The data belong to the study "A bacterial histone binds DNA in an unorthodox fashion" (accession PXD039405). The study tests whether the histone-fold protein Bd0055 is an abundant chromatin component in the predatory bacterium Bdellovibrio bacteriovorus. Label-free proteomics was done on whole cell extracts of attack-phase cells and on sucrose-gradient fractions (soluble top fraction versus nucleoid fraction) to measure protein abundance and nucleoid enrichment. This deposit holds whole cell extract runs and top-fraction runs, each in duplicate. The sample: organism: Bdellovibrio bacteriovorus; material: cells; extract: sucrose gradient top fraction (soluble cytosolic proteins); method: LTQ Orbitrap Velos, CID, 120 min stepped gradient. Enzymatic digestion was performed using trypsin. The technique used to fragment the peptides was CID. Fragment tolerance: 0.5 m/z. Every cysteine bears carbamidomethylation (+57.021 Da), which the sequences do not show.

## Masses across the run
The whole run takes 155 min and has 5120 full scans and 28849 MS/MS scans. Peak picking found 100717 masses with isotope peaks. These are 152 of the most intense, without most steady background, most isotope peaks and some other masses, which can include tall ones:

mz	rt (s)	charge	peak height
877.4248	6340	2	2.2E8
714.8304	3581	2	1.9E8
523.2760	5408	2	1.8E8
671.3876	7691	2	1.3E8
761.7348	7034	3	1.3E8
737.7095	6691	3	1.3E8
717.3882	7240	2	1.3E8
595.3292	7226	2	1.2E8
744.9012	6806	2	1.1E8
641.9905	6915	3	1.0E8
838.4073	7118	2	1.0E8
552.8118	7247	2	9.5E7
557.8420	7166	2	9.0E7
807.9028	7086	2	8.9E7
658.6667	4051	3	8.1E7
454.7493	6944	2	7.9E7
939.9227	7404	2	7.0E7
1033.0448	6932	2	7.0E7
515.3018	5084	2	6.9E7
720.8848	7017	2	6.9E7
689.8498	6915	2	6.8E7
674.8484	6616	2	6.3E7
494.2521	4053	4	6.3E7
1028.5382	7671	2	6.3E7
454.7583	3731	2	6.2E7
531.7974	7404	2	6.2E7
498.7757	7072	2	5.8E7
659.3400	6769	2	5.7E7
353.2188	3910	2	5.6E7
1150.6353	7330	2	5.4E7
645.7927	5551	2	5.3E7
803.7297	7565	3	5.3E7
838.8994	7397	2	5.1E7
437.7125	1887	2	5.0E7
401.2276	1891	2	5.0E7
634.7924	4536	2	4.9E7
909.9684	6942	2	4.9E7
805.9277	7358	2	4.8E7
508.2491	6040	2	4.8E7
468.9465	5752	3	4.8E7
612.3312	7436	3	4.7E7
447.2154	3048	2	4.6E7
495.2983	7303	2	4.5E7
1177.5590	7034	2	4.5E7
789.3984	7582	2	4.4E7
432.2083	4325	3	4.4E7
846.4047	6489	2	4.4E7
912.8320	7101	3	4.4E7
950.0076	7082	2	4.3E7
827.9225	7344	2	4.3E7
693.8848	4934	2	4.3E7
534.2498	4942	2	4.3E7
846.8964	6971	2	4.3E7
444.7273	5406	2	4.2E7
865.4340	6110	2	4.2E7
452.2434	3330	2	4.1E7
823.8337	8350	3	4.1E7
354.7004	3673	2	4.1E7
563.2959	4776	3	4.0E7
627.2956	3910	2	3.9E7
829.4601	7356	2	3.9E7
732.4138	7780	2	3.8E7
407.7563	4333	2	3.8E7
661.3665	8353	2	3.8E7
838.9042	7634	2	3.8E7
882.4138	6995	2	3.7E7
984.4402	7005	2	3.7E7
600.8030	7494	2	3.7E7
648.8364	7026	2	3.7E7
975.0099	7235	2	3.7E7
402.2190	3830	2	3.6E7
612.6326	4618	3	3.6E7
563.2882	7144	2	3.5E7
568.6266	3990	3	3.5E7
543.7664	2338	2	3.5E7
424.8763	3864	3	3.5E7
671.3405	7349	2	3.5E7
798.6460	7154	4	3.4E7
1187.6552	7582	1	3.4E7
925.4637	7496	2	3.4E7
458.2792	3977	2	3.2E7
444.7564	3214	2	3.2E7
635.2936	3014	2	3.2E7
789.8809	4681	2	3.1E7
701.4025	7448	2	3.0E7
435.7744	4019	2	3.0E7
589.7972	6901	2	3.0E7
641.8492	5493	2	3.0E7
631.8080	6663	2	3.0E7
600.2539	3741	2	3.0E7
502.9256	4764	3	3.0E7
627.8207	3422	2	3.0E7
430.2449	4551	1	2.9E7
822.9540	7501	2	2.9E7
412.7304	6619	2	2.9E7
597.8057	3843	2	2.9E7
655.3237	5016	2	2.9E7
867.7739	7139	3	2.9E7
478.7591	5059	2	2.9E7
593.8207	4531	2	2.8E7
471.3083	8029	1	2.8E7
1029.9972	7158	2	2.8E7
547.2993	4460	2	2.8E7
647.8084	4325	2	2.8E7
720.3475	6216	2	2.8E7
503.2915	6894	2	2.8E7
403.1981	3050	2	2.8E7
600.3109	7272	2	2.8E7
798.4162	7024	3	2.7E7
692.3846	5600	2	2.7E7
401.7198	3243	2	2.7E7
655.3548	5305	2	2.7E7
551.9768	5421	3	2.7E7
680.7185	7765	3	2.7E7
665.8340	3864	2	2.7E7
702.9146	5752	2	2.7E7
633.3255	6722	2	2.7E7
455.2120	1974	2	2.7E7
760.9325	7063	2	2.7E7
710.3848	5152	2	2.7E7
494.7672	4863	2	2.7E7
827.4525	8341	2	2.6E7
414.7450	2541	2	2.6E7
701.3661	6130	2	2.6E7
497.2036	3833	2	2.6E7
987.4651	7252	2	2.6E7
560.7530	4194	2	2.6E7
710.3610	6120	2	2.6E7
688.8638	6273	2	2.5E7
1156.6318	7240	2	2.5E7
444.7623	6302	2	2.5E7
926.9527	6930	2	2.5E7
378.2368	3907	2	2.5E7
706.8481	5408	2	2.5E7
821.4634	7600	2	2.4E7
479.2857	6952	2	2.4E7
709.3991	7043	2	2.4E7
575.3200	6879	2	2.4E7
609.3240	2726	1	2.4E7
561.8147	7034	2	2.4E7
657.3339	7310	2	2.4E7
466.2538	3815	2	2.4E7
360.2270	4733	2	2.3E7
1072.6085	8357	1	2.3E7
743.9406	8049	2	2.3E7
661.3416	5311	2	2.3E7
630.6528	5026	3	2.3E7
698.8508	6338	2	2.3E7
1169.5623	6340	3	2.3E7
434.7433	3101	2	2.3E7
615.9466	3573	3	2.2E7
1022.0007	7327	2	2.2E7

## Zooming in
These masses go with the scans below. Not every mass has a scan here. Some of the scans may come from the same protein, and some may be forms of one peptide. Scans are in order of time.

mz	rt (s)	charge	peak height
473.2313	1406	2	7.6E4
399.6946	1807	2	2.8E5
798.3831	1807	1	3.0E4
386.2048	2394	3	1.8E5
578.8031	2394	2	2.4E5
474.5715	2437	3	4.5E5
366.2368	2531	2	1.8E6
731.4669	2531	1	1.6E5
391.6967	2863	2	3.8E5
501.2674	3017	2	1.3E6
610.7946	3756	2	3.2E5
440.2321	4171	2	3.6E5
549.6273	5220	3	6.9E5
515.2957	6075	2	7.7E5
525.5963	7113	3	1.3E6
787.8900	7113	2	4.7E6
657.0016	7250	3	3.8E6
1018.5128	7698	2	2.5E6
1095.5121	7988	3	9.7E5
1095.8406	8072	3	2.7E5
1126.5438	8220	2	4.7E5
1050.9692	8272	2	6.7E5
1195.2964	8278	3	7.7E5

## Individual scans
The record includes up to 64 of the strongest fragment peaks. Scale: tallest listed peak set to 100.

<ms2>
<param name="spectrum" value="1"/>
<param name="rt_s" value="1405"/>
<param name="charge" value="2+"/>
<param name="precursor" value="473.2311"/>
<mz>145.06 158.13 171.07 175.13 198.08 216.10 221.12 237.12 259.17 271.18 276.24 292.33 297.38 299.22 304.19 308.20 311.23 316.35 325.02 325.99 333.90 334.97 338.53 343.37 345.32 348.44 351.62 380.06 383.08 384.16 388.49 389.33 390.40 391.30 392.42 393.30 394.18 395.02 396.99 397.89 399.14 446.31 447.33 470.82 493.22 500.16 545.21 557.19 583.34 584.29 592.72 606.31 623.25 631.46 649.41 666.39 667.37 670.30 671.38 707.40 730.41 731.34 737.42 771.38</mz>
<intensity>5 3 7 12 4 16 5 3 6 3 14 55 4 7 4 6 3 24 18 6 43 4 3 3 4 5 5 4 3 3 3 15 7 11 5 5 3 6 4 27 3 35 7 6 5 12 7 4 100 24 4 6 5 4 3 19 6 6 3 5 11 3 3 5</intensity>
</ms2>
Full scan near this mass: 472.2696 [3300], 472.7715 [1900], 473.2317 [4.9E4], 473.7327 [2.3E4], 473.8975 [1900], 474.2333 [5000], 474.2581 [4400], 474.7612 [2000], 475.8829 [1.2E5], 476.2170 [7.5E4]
Call: SGAM[Oxidation]HGLTR
How sure: high
Runners-up: none found
Identified fragments: b2 145.06; y1-NH3 158.13; y1 175.13; b3-H2O 198.08; b3 216.10; y2-NH3 259.17; y2 276.24; y5 2+ 292.33; y3 389.33; y4 446.31; y4 isotope 447.33; b5 500.16; b6 557.19; y5 583.34; y5 isotope 584.29; b7 670.30; b7 isotope 671.38; y6 730.41; y6 isotope 731.34; b8 771.38

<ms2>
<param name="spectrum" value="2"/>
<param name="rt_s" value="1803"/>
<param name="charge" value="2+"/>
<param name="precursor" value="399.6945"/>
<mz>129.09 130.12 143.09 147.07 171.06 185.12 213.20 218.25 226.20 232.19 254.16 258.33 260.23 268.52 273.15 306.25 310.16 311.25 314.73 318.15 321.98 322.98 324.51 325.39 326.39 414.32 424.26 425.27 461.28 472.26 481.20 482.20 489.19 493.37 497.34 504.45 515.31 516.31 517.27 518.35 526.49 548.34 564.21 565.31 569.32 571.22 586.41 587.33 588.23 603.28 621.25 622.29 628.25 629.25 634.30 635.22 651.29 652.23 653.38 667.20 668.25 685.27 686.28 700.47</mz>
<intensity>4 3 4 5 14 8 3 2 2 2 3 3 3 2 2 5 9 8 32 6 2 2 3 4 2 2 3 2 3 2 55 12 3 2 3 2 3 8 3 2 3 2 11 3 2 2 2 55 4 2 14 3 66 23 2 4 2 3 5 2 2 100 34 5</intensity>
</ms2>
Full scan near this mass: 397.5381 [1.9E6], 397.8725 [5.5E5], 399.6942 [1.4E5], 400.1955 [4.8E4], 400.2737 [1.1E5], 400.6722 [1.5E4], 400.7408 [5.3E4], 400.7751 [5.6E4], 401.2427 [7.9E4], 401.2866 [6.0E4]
Call: LGM[Oxidation]GNYK
How sure: high
Runners-up: none found
Identified fragments: y1-H2O 129.09; a2 143.09; y1 147.07; b2 171.06; y2 310.16; y5 2+ 314.73; b3 318.15; y3 424.26; y4 481.20; y4 isotope 482.20; b5 489.19; y5 628.25; y5 isotope 629.25; b6-H2O 634.30; b6-NH3 635.22; b6 652.23; y6 685.27; y6 isotope 686.28

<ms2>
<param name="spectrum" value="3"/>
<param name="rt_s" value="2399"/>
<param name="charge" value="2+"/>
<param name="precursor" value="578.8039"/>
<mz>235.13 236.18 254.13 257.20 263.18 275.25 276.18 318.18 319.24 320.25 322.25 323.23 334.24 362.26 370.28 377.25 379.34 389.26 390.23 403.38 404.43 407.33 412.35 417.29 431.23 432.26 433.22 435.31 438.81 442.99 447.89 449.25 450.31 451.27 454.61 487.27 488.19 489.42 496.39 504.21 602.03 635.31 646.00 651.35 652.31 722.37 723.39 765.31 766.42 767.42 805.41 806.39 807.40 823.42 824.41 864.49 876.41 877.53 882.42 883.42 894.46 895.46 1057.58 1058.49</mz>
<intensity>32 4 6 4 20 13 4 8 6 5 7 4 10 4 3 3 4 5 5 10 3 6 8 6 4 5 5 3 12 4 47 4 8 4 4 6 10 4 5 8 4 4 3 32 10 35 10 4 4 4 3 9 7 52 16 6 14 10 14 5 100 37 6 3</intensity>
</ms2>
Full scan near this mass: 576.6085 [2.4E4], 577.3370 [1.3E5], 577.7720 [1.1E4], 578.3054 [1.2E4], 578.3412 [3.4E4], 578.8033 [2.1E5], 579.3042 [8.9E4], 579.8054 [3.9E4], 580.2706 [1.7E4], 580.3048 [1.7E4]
Call: VYATAFNDKK
How sure: high
Runners-up: none found
Identified fragments: a2 235.13; y2-H2O 257.20; b2 263.18; y2 275.25; b3 334.24; y3 390.23; y7-H2O 2+ 403.38; a4 407.33; y7 2+ 412.35; b4-H2O 417.29; b4 435.31; y8-H2O 2+ 438.81; y8 2+ 447.89; y4-NH3 487.27; b5-H2O 488.19; y4 504.21; b6-H2O 635.31; y5 651.35; y5 isotope 652.31; y6 722.37; y6 isotope 723.39; b7 767.42; y7-H2O 805.41; y7-NH3 806.39; y7 823.42; y7 isotope 824.41; b8-H2O 864.49; y8-H2O 876.41; y8-H2O isotope 877.53; b8 882.42; b8 isotope 883.42; y8 894.46; y8 isotope 895.46; y9 1057.58; y9 isotope 1058.49

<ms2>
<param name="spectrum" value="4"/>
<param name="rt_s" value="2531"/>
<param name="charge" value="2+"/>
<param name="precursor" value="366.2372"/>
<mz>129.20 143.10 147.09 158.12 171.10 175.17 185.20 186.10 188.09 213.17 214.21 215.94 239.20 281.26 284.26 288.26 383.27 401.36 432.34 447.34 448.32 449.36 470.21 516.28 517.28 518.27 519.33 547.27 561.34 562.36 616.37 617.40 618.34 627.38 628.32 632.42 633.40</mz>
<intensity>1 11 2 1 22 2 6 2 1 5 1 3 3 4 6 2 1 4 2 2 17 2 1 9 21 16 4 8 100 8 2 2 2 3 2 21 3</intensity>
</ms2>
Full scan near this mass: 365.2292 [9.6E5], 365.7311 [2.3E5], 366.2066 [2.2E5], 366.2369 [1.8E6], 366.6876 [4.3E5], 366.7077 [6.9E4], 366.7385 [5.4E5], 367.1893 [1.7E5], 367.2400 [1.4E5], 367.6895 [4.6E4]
Call: VALVTTK
How sure: fairly high
Runners-up: none found
Identified fragments: a2 143.10; y1 147.09; b2 171.10; y5 2+ 281.26; b3 284.26; b4 383.27; y4 448.32; y4 isotope 449.36; y5 561.34; y5 isotope 562.36; y6 632.42; y6 isotope 633.40

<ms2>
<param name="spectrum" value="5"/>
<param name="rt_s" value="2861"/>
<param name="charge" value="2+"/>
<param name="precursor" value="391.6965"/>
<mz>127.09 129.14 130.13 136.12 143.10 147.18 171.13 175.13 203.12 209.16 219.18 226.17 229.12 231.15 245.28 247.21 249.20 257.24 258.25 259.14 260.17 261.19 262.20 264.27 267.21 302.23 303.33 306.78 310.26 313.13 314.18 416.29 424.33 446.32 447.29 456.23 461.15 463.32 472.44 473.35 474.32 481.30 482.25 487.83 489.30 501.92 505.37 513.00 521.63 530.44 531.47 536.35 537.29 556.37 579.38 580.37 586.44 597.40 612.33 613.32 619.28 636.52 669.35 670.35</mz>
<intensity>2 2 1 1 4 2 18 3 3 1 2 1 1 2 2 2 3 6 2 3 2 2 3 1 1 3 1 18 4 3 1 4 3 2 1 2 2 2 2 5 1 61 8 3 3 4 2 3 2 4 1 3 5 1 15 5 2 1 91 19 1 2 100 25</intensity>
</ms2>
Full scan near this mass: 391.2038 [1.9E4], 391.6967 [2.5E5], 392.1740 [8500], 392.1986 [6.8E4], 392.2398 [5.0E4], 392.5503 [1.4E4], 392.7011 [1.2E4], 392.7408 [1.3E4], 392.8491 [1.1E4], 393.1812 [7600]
Against scan 2, the neutral mass is about 16.00 Da lighter. Shared peaks include scan 2's b2, y2, y3 and y4. Moved by the same mass, divided by the ion's charge: that scan's b3 to 302.23, b5 to 473.35, y5 to 612.33, y5 2+ to 306.78, y6 to 669.35.
Call: LGMGNYK
How sure: high
Runners-up: none found
Identified fragments: y1-H2O 129.14; a2 143.10; b2 171.13; b3 302.23; y5 2+ 306.78; y2 310.26; y3 424.33; b5 473.35; b5 isotope 474.32; y4 481.30; y4 isotope 482.25; y5 612.33; y5 isotope 613.32; y6 669.35; y6 isotope 670.35

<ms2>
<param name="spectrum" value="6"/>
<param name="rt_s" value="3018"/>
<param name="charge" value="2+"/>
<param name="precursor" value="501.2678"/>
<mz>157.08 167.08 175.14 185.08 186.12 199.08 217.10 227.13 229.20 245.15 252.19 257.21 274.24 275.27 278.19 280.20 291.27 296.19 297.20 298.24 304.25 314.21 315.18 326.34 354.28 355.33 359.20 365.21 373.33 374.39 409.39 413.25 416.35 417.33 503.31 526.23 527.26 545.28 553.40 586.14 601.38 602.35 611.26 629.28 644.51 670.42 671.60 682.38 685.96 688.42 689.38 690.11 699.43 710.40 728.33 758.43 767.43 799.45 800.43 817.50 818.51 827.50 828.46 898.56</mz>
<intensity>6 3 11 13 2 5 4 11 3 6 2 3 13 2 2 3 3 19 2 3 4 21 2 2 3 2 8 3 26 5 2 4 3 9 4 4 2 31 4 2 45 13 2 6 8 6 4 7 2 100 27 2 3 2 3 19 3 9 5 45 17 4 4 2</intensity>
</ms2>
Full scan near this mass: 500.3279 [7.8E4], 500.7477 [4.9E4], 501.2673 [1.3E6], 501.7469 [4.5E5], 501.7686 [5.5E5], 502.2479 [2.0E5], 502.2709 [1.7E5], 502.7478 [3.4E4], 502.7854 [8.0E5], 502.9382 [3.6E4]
Call: SPESVEVVR
How sure: high
Runners-up: none found
Identified fragments: b2-H2O 167.08; y1 175.14; b2 185.08; y2-NH3 257.21; y2 274.24; b3-H2O 296.19; b3 314.21; y3 373.33; y3 isotope 374.39; y5 601.38; y5 isotope 602.35; b6-H2O 611.26; b6 629.28; y6-H2O 670.42; y6 688.42; y6 isotope 689.38; b7-H2O 710.40; b7 728.33; y7-H2O or a8 799.45; y7 817.50; y7 isotope 818.51; b8 827.50

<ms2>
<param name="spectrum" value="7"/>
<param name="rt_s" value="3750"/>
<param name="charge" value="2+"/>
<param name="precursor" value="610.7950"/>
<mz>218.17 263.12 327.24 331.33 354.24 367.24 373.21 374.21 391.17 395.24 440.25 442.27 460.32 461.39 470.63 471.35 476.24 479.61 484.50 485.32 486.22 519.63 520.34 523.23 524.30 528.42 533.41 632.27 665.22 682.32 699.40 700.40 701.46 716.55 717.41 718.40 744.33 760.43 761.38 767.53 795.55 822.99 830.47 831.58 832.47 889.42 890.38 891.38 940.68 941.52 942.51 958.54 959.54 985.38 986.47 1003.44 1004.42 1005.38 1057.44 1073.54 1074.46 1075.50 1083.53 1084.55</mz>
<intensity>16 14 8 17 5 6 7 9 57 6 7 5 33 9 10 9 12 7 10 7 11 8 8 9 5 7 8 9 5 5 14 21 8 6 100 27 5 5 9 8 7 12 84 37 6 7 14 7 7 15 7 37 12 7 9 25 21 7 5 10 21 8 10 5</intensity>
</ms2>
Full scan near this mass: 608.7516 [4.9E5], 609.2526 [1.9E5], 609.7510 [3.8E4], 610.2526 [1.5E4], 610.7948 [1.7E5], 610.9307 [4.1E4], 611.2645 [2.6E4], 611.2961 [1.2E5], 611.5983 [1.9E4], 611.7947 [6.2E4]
Call: M[Oxidation]DQLQEEIAK
How sure: high
Runners-up: none found
Identified fragments: y2 218.17; b2 263.12; y3 331.33; b3-H2O 373.21; b3-NH3 374.21; b3 391.17; y4-H2O 442.27; y4 460.32; y4 isotope 461.39; a4 476.24; b4-H2O 486.22; b5 632.27; y6-H2O 699.40; y6-NH3 700.40; y6-NH3 isotope 701.46; y6 717.41; y6 isotope 718.40; b6-NH3 744.33; b6 761.38; y7 830.47; y7 isotope 831.58; b7 890.38; b7 isotope 891.38; y8-H2O 940.68; y8-NH3 941.52; y8-NH3 isotope 942.51; y8 958.54; y8 isotope 959.54; b8-H2O 985.38; b8-NH3 986.47; b8 1003.44; b9-NH3 1057.44; y9 1073.54; b9 1074.46; b9 isotope 1075.50

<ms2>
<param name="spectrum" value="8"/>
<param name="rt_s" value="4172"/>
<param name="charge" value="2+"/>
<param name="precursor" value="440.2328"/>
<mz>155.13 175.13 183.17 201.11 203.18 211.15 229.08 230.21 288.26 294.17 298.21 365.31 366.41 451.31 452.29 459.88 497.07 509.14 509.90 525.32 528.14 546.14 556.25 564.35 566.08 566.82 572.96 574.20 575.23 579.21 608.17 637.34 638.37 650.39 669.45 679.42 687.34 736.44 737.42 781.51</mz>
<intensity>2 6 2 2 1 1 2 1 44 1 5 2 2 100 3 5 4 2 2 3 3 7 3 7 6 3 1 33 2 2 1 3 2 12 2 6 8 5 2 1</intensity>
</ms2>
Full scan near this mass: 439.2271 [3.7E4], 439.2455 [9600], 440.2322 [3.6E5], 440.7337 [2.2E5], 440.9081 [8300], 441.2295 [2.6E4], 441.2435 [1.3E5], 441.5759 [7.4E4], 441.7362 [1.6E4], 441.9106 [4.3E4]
Call: EADLYLR
How sure: fairly high
Runners-up: none found
Identified fragments: y1 175.13; b2-H2O 183.17; y2 288.26; b3-H2O 298.21; y3 451.31; y3 isotope 452.29; y4 564.35; b5-H2O 574.20; b5-H2O isotope 575.23; y5 679.42; b6-H2O 687.34

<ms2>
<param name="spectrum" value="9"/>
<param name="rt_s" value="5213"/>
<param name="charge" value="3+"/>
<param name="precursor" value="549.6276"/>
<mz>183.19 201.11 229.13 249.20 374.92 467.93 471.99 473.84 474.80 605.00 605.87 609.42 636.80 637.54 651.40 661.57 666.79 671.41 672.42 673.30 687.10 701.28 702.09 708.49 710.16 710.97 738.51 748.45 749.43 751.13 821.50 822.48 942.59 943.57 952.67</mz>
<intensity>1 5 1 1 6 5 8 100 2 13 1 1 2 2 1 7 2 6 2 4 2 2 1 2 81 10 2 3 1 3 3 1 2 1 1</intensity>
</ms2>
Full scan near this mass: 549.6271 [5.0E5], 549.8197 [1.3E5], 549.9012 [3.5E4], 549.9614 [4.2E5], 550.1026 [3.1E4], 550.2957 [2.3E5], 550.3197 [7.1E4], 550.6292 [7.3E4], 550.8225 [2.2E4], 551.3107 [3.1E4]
Call: DLPIHREDWPIQK
How sure: high
Runners-up: none found
Identified fragments: a2 201.11; y11 3+ 473.84; y9 2+ 605.00; y10 2+ 661.57; y5 671.41; y5 isotope 672.42; y11 2+ 710.16; b12 2+ 751.13

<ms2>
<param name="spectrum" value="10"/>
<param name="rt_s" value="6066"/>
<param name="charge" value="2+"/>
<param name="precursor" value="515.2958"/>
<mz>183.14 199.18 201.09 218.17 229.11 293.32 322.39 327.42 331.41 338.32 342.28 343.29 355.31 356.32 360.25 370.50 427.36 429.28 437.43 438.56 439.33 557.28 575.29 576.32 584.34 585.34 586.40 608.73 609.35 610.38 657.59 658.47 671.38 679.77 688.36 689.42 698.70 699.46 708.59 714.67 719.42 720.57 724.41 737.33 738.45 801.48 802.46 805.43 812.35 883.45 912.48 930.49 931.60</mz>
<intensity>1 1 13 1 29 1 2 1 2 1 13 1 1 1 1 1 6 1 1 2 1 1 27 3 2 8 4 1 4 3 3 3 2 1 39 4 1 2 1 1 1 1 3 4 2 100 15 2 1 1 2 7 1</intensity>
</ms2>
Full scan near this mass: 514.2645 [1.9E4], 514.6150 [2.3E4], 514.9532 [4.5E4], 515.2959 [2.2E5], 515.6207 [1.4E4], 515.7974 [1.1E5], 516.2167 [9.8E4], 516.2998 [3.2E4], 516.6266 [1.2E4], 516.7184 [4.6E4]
Call: VELIEDLAK
How sure: high
Runners-up: none found
Identified fragments: a2 or y2-NH3 201.09; b2 229.11; b3 342.28; a4 427.36; y5 575.29; y5 isotope 576.32; y6 688.36; y6 isotope 689.42; y7 801.48; y7 isotope 802.46; y8 930.49; y8 isotope 931.60

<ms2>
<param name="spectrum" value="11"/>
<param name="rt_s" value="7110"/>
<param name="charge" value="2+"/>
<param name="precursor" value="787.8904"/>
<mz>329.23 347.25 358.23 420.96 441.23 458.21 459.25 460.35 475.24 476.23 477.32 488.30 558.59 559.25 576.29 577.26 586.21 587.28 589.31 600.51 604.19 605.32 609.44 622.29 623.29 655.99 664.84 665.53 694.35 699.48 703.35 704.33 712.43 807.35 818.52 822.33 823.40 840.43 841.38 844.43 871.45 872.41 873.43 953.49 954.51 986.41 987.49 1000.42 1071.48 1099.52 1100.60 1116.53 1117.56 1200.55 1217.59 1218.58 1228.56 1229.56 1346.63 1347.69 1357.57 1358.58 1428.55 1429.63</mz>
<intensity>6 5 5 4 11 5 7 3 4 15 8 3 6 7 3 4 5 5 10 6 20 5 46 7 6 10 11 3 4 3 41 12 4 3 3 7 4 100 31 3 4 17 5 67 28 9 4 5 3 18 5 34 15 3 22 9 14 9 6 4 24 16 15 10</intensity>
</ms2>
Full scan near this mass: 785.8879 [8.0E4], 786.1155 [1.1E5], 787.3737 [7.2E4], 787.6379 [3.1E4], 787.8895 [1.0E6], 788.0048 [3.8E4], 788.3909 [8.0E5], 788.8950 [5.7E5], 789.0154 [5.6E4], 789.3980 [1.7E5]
Call: DLETYLHNIEEAK
How sure: high
Runners-up: none found
Identified fragments: y3-H2O 329.23; y3 347.25; b3 358.23; b4-H2O 441.23; y4-H2O 458.21; y4 476.23; y5 589.31; b5-H2O 604.19; b5-H2O isotope 605.32; y10 2+ 609.44; b5 622.29; y11-H2O 2+ 664.84; y6 703.35; y6 isotope 704.33; y7-H2O 822.33; y7 840.43; y7 isotope 841.38; a7 844.43; b7 872.41; b7 isotope 873.43; y8 953.49; y8 isotope 954.51; b8 986.41; b8 isotope 987.49; a9 1071.48; b9 1099.52; b9 isotope 1100.60; y9 1116.53; y9 isotope 1117.56; y10 1217.59; y10 isotope 1218.58; b10 1228.56; b10 isotope 1229.56; y11 1346.63; y11 isotope 1347.69; b11 1357.57; b11 isotope 1358.58; b12 1428.55; b12 isotope 1429.63

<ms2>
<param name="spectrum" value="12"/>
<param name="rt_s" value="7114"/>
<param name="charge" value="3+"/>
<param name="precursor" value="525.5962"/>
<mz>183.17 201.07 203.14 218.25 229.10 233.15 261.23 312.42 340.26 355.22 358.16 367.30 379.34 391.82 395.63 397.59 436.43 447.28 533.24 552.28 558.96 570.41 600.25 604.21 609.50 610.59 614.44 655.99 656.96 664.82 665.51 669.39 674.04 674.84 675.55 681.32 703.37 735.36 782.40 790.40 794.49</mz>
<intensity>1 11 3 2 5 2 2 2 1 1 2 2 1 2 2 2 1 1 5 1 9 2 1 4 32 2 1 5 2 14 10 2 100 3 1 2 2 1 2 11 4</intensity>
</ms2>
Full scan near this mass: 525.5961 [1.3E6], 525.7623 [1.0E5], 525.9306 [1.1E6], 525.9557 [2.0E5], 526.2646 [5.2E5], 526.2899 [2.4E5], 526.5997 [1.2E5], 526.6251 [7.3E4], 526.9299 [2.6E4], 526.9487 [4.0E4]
Call: DLETYLHNIEEAK
How sure: high
Runners-up: none found
Identified fragments: a2 or y2-NH3 201.07; b2 229.10; y9 2+ 558.96; b5-H2O 604.21; y10 2+ 609.50; y11-H2O 2+ 664.82; y11 2+ 674.04

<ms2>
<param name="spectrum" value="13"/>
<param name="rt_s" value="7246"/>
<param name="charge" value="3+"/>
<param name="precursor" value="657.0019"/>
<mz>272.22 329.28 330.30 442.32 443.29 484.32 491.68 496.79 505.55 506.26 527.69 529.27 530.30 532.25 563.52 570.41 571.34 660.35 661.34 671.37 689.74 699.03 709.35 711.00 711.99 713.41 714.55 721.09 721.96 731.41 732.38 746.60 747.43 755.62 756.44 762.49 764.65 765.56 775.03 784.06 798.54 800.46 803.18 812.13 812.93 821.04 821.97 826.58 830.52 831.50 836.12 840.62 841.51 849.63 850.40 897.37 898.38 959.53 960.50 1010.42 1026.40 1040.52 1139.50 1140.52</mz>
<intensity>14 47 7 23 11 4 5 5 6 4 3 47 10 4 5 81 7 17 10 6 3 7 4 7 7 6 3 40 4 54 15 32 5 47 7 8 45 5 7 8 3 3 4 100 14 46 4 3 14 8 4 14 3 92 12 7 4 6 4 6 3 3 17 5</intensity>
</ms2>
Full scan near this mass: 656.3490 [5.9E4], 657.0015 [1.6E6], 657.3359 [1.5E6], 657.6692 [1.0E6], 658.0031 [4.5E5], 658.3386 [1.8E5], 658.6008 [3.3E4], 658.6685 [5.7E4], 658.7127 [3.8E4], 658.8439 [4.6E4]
Call: VFDHEPTALEVAMSIGPR
How sure: high
Runners-up: none found
Identified fragments: y2 272.22; y3 329.28; y4 442.32; y5 529.27; y5 isotope 530.30; b10 2+ 570.41; y6 660.35; y13 2+ 671.37; y7-H2O 713.41; y7-H2O isotope 714.55; b13 2+ 721.09; y7 731.41; y7 isotope 732.38; b14-H2O 2+ 755.62; b14 2+ 764.65; b15-H2O 2+ 812.13; b15 2+ 821.04; y8 830.52; y8 isotope 831.50; b16-H2O 2+ 840.62; b16 2+ 849.63; b8 897.37; b8 isotope 898.38; y9 959.53; y9 isotope 960.50; b10 1139.50; b10 isotope 1140.52

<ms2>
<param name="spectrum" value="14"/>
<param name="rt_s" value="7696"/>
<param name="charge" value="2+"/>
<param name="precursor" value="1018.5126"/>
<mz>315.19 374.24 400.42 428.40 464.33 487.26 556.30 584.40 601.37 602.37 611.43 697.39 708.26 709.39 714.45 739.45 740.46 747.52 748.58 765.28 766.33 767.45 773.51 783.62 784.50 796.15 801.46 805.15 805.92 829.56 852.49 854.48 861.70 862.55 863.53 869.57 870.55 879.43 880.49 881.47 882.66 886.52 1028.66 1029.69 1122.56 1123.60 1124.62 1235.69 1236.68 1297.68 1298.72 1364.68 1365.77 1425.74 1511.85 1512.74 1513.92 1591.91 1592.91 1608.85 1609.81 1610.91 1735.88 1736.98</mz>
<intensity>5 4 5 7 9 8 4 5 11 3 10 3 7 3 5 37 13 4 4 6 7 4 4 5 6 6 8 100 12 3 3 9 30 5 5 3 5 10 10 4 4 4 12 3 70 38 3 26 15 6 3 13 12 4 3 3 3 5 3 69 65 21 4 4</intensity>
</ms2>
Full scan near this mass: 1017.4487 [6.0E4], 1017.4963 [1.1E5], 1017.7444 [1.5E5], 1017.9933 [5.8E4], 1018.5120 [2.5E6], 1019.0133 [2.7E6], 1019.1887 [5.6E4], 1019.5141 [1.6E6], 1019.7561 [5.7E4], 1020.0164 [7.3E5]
Call: SLNLPFELNPGDGAFYGPK
How sure: high
Runners-up: none found
Identified fragments: b3 315.19; a4 400.42; b4 428.40; y4 464.33; y5 611.43; y7 739.45; y7 isotope 740.46; a7 773.51; b7-H2O 783.62; b7-NH3 784.50; b7 801.46; y15 2+ 805.15; y16-H2O 2+ 852.49; y8 854.48; y16 2+ 861.70; a8 886.52; b9 1028.66; b9 isotope 1029.69; y11 1122.56; y11 isotope 1123.60; y12 1235.69; y12 isotope 1236.68; b12 1297.68; b12 isotope 1298.72; y13 1364.68; y13 isotope 1365.77; b14 1425.74; y14 1511.85; y14 isotope 1512.74; y15-NH3 1591.91; y15-NH3 isotope 1592.91; y15 1608.85; y15 isotope 1609.81; b16 1735.88; b16 isotope 1736.98

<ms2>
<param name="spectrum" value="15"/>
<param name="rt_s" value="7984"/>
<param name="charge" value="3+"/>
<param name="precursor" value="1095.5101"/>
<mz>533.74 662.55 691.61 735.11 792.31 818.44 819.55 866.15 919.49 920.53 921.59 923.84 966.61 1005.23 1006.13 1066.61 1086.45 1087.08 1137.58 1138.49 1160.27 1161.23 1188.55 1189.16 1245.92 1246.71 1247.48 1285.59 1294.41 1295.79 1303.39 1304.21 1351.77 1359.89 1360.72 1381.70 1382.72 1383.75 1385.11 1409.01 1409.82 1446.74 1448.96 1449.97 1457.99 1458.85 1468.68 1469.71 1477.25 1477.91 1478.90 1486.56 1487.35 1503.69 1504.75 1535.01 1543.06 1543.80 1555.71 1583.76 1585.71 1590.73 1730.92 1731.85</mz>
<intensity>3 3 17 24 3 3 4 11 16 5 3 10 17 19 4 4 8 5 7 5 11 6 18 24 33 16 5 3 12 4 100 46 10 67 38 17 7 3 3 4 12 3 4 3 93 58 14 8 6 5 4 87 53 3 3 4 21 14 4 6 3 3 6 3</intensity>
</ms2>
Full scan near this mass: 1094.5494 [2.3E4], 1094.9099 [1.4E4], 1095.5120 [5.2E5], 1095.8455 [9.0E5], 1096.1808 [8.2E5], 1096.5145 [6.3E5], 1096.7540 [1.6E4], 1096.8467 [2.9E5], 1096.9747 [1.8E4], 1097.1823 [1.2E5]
Call: VTIGPVIDNGFYYDFDSPFAFTEEHFEK
How sure: high
Runners-up: none found
Identified fragments: b7-H2O 662.55; y11 2+ 691.61; y12 2+ 735.11; y6 818.44; y14 2+ 866.15; y7 919.49; y7 isotope 920.53; y15 2+ 923.84; b10 966.61; y16 2+ 1005.23; y8 1066.61; y17 2+ 1086.45; y9 1137.58; y9 isotope 1138.49; y18 2+ 1160.27; y19 2+ 1188.55; y20 2+ 1245.92; y21-H2O 2+ or y21-NH3 2+ 1294.41; y21 2+ 1303.39; y22 2+ 1359.89; y11 1381.70; y11 isotope 1382.72; y24 2+ 1457.99; y12 1468.68; y12 isotope 1469.71; y25-H2O 2+ 1477.25; y25 2+ 1486.56; y26 2+ 1543.06; y13 1583.76; y14 1730.92; y14 isotope 1731.85

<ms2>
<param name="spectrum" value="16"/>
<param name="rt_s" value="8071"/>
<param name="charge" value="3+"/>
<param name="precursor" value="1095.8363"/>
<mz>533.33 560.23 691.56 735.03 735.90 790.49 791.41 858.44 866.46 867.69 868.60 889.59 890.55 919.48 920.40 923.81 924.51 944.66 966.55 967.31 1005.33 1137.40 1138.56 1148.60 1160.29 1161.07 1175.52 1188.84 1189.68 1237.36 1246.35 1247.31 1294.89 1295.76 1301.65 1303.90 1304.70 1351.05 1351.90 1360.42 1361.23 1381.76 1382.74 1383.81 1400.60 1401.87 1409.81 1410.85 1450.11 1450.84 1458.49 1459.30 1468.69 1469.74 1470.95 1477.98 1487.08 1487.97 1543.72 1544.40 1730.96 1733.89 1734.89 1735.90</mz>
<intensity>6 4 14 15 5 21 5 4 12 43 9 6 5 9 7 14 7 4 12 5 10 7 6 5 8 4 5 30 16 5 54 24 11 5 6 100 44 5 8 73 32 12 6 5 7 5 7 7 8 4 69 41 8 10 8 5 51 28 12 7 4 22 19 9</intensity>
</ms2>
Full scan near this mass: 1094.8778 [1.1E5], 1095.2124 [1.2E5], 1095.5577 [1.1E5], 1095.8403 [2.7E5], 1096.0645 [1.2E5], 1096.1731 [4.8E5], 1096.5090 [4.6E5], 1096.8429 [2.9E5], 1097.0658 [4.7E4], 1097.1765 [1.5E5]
Call: unassigned

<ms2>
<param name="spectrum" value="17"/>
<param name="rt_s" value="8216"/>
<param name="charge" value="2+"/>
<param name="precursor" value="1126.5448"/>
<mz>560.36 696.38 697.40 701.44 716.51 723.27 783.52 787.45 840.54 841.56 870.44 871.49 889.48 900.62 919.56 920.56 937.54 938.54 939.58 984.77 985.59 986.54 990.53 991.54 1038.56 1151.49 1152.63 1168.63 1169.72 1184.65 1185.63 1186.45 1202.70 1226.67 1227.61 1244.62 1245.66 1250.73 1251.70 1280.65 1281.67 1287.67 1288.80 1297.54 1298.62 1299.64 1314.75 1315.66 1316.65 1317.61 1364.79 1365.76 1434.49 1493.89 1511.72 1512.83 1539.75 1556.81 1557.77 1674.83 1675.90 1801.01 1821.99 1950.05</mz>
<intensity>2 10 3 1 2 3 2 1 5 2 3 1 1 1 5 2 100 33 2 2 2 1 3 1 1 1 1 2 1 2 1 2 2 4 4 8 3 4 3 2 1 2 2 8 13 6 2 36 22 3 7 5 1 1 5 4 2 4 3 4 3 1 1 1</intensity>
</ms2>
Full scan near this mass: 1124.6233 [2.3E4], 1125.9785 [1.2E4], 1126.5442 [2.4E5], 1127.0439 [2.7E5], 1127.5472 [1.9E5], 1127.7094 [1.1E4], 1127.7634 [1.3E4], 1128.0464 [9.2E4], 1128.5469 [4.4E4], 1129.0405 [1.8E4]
Call: ELGMFYFNELAPGSPFFTGK
How sure: high
Runners-up: none found
Identified fragments: b5-H2O 560.36; y6 696.38; y6 isotope 697.40; b6-H2O 723.27; y7 783.52; y8 840.54; y8 isotope 841.56; b7-H2O 870.44; b7-H2O isotope 871.49; y9-H2O 919.56; y9 937.54; y9 isotope 938.54; y10-H2O 990.53; b10-H2O 1226.67; b10 1244.62; b10 isotope 1245.66; y12 1250.73; y12 isotope 1251.70; b11-H2O 1297.54; b11-NH3 1298.62; b11-NH3 isotope 1299.64; b11 1315.66; b11 isotope 1316.65; y13 1364.79; y13 isotope 1365.76; y14 1511.72; y14 isotope 1512.83; b14 1556.81; b14 isotope 1557.77; y15 1674.83; y15 isotope 1675.90

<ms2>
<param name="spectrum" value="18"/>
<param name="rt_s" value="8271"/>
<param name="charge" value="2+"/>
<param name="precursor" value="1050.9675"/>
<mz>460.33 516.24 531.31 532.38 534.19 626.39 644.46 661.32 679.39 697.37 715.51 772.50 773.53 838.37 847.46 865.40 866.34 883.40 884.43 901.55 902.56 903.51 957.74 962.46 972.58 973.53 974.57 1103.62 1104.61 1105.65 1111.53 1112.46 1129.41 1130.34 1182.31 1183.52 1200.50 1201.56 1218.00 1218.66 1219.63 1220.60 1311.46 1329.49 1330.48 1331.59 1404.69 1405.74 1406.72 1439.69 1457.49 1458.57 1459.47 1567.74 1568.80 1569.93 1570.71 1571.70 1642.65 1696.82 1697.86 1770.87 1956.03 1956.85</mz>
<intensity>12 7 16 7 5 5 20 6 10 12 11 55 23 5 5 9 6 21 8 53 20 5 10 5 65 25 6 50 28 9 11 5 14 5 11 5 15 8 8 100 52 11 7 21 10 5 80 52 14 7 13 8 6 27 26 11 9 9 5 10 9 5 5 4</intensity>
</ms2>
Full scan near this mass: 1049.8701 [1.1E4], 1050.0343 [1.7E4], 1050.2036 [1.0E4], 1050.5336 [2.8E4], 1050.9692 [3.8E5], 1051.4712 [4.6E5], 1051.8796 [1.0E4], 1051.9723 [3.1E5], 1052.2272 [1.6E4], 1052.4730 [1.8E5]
Call: MGSEEYWDMAEGALAEALK
How sure: high
Runners-up: none found
Identified fragments: y4 460.33; b5-H2O 516.24; y5 531.31; y5 isotope 532.38; b5 534.19; y6-H2O 626.39; y6 644.46; b6-H2O 679.39; b6 697.37; y7 715.51; y8 772.50; y8 isotope 773.53; b7-H2O 865.40; b7 883.40; y9 901.55; y9 isotope 902.56; y10 972.58; y10 isotope 973.53; y11 1103.62; y11 isotope 1104.61; b9-H2O 1111.53; b9 1129.41; b9 isotope 1130.34; b10 1200.50; y12 1218.66; y12 isotope 1219.63; b11-H2O 1311.46; b11 1329.49; b11 isotope 1330.48; y13 1404.69; y13 isotope 1405.74; b13-H2O 1439.69; b13 1457.49; b13 isotope 1458.57; y14 1567.74; y14 isotope 1568.80; y15 1696.82; y15 isotope 1697.86; b16 1770.87

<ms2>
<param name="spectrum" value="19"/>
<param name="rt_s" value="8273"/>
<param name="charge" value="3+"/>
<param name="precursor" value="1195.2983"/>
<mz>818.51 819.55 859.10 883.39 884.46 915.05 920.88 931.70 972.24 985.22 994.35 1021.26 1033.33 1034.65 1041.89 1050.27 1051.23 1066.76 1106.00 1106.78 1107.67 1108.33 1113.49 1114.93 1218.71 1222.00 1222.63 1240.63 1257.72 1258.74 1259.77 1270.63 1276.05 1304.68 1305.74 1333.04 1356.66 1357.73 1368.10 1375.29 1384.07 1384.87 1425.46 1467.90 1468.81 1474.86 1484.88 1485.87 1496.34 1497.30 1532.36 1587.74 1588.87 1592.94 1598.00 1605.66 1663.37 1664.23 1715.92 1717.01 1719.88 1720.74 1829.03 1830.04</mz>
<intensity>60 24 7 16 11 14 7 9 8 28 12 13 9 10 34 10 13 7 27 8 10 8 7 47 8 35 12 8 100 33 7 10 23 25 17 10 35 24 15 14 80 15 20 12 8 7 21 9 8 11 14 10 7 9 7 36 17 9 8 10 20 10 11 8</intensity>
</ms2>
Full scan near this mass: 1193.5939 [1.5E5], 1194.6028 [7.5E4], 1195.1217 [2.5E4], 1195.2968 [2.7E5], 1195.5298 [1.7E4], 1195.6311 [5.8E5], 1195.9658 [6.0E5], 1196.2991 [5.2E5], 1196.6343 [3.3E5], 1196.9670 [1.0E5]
Call: LDIM[Oxidation]FVDALNRPWQLGTLQVDPNLPQAFDLK
How sure: low
Runners-up: LDIM[Oxidation]FVDALNRPWQLGTLQVDPNLPEAFNLK - low
Identified fragments (best match): y7 818.51; y7 isotope 819.55; b15 2+ 915.05; y8 931.70; b17-H2O 2+ 985.22; b17 2+ 994.35; b9 1034.65; b18-H2O 2+ 1041.89; b19 2+ 1114.93; y21 2+ 1218.71; b21 2+ 1222.00; y11-NH3 1240.63; y11 1257.72; y11 isotope 1258.74; y22 2+ 1276.05; b11 1304.68; b11 isotope 1305.74; y12 1356.66; y12 isotope 1357.73; y24 2+ 1368.10; b24 2+ 1384.07; y25 2+ 1425.46; y26 2+ 1474.86; y13 1484.88; y13 isotope 1485.87; b26 2+ 1496.34; b13 1587.74; b13 isotope 1588.87; y14 1598.00; b28 2+ 1605.66; b14 1715.92; b14 isotope 1717.01; b15 1829.03; b15 isotope 1830.04

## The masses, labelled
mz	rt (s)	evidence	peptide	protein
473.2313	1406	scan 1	SGAM[Oxidation]HGLTR	thrS
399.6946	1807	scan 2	LGM[Oxidation]GNYK	thrS
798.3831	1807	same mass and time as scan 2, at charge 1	LGM[Oxidation]GNYK	thrS
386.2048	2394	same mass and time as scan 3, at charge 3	VYATAFNDKK	thrS
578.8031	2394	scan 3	VYATAFNDKK	thrS
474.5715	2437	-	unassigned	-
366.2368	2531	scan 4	VALVTTK	thrS
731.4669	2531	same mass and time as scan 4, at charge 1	VALVTTK	thrS
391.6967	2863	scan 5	LGMGNYK	thrS
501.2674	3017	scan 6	SPESVEVVR	thrS
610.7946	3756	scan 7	M[Oxidation]DQLQEEIAK	thrS
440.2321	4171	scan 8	EADLYLR	-
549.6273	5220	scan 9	DLPIHREDWPIQK	thrS
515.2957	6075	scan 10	VELIEDLAK	thrS
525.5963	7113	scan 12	DLETYLHNIEEAK	thrS
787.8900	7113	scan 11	DLETYLHNIEEAK	thrS
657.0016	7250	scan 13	VFDHEPTALEVAMSIGPR	thrS
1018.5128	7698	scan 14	SLNLPFELNPGDGAFYGPK	thrS
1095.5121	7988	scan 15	VTIGPVIDNGFYYDFDSPFAFTEEHFEK	thrS
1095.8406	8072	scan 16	unassigned	-
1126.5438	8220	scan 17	ELGMFYFNELAPGSPFFTGK	thrS
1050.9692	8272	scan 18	MGSEEYWDMAEGALAEALK	thrS
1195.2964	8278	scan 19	LDIM[Oxidation]FVDALNRPWQLGTLQVDPNLPQAFDLK (uncertain)	thrS, if the peptide is right

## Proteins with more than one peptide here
- Scans 1, 2, 3, 4, 5, 6, 7, 9, 10, 11, 12, 13, 14, 15, 17 and 18: 14 peptides of Threonine--tRNA ligase (thrS, Q6MML0). These scans cover residues 17-34, 63-78, 98-125, 137-149, 163-171, 226-248, 258-277, 375-383, 398-407, 419-425 and 436-473 of its 656 residues. Scan 19 may belong here too.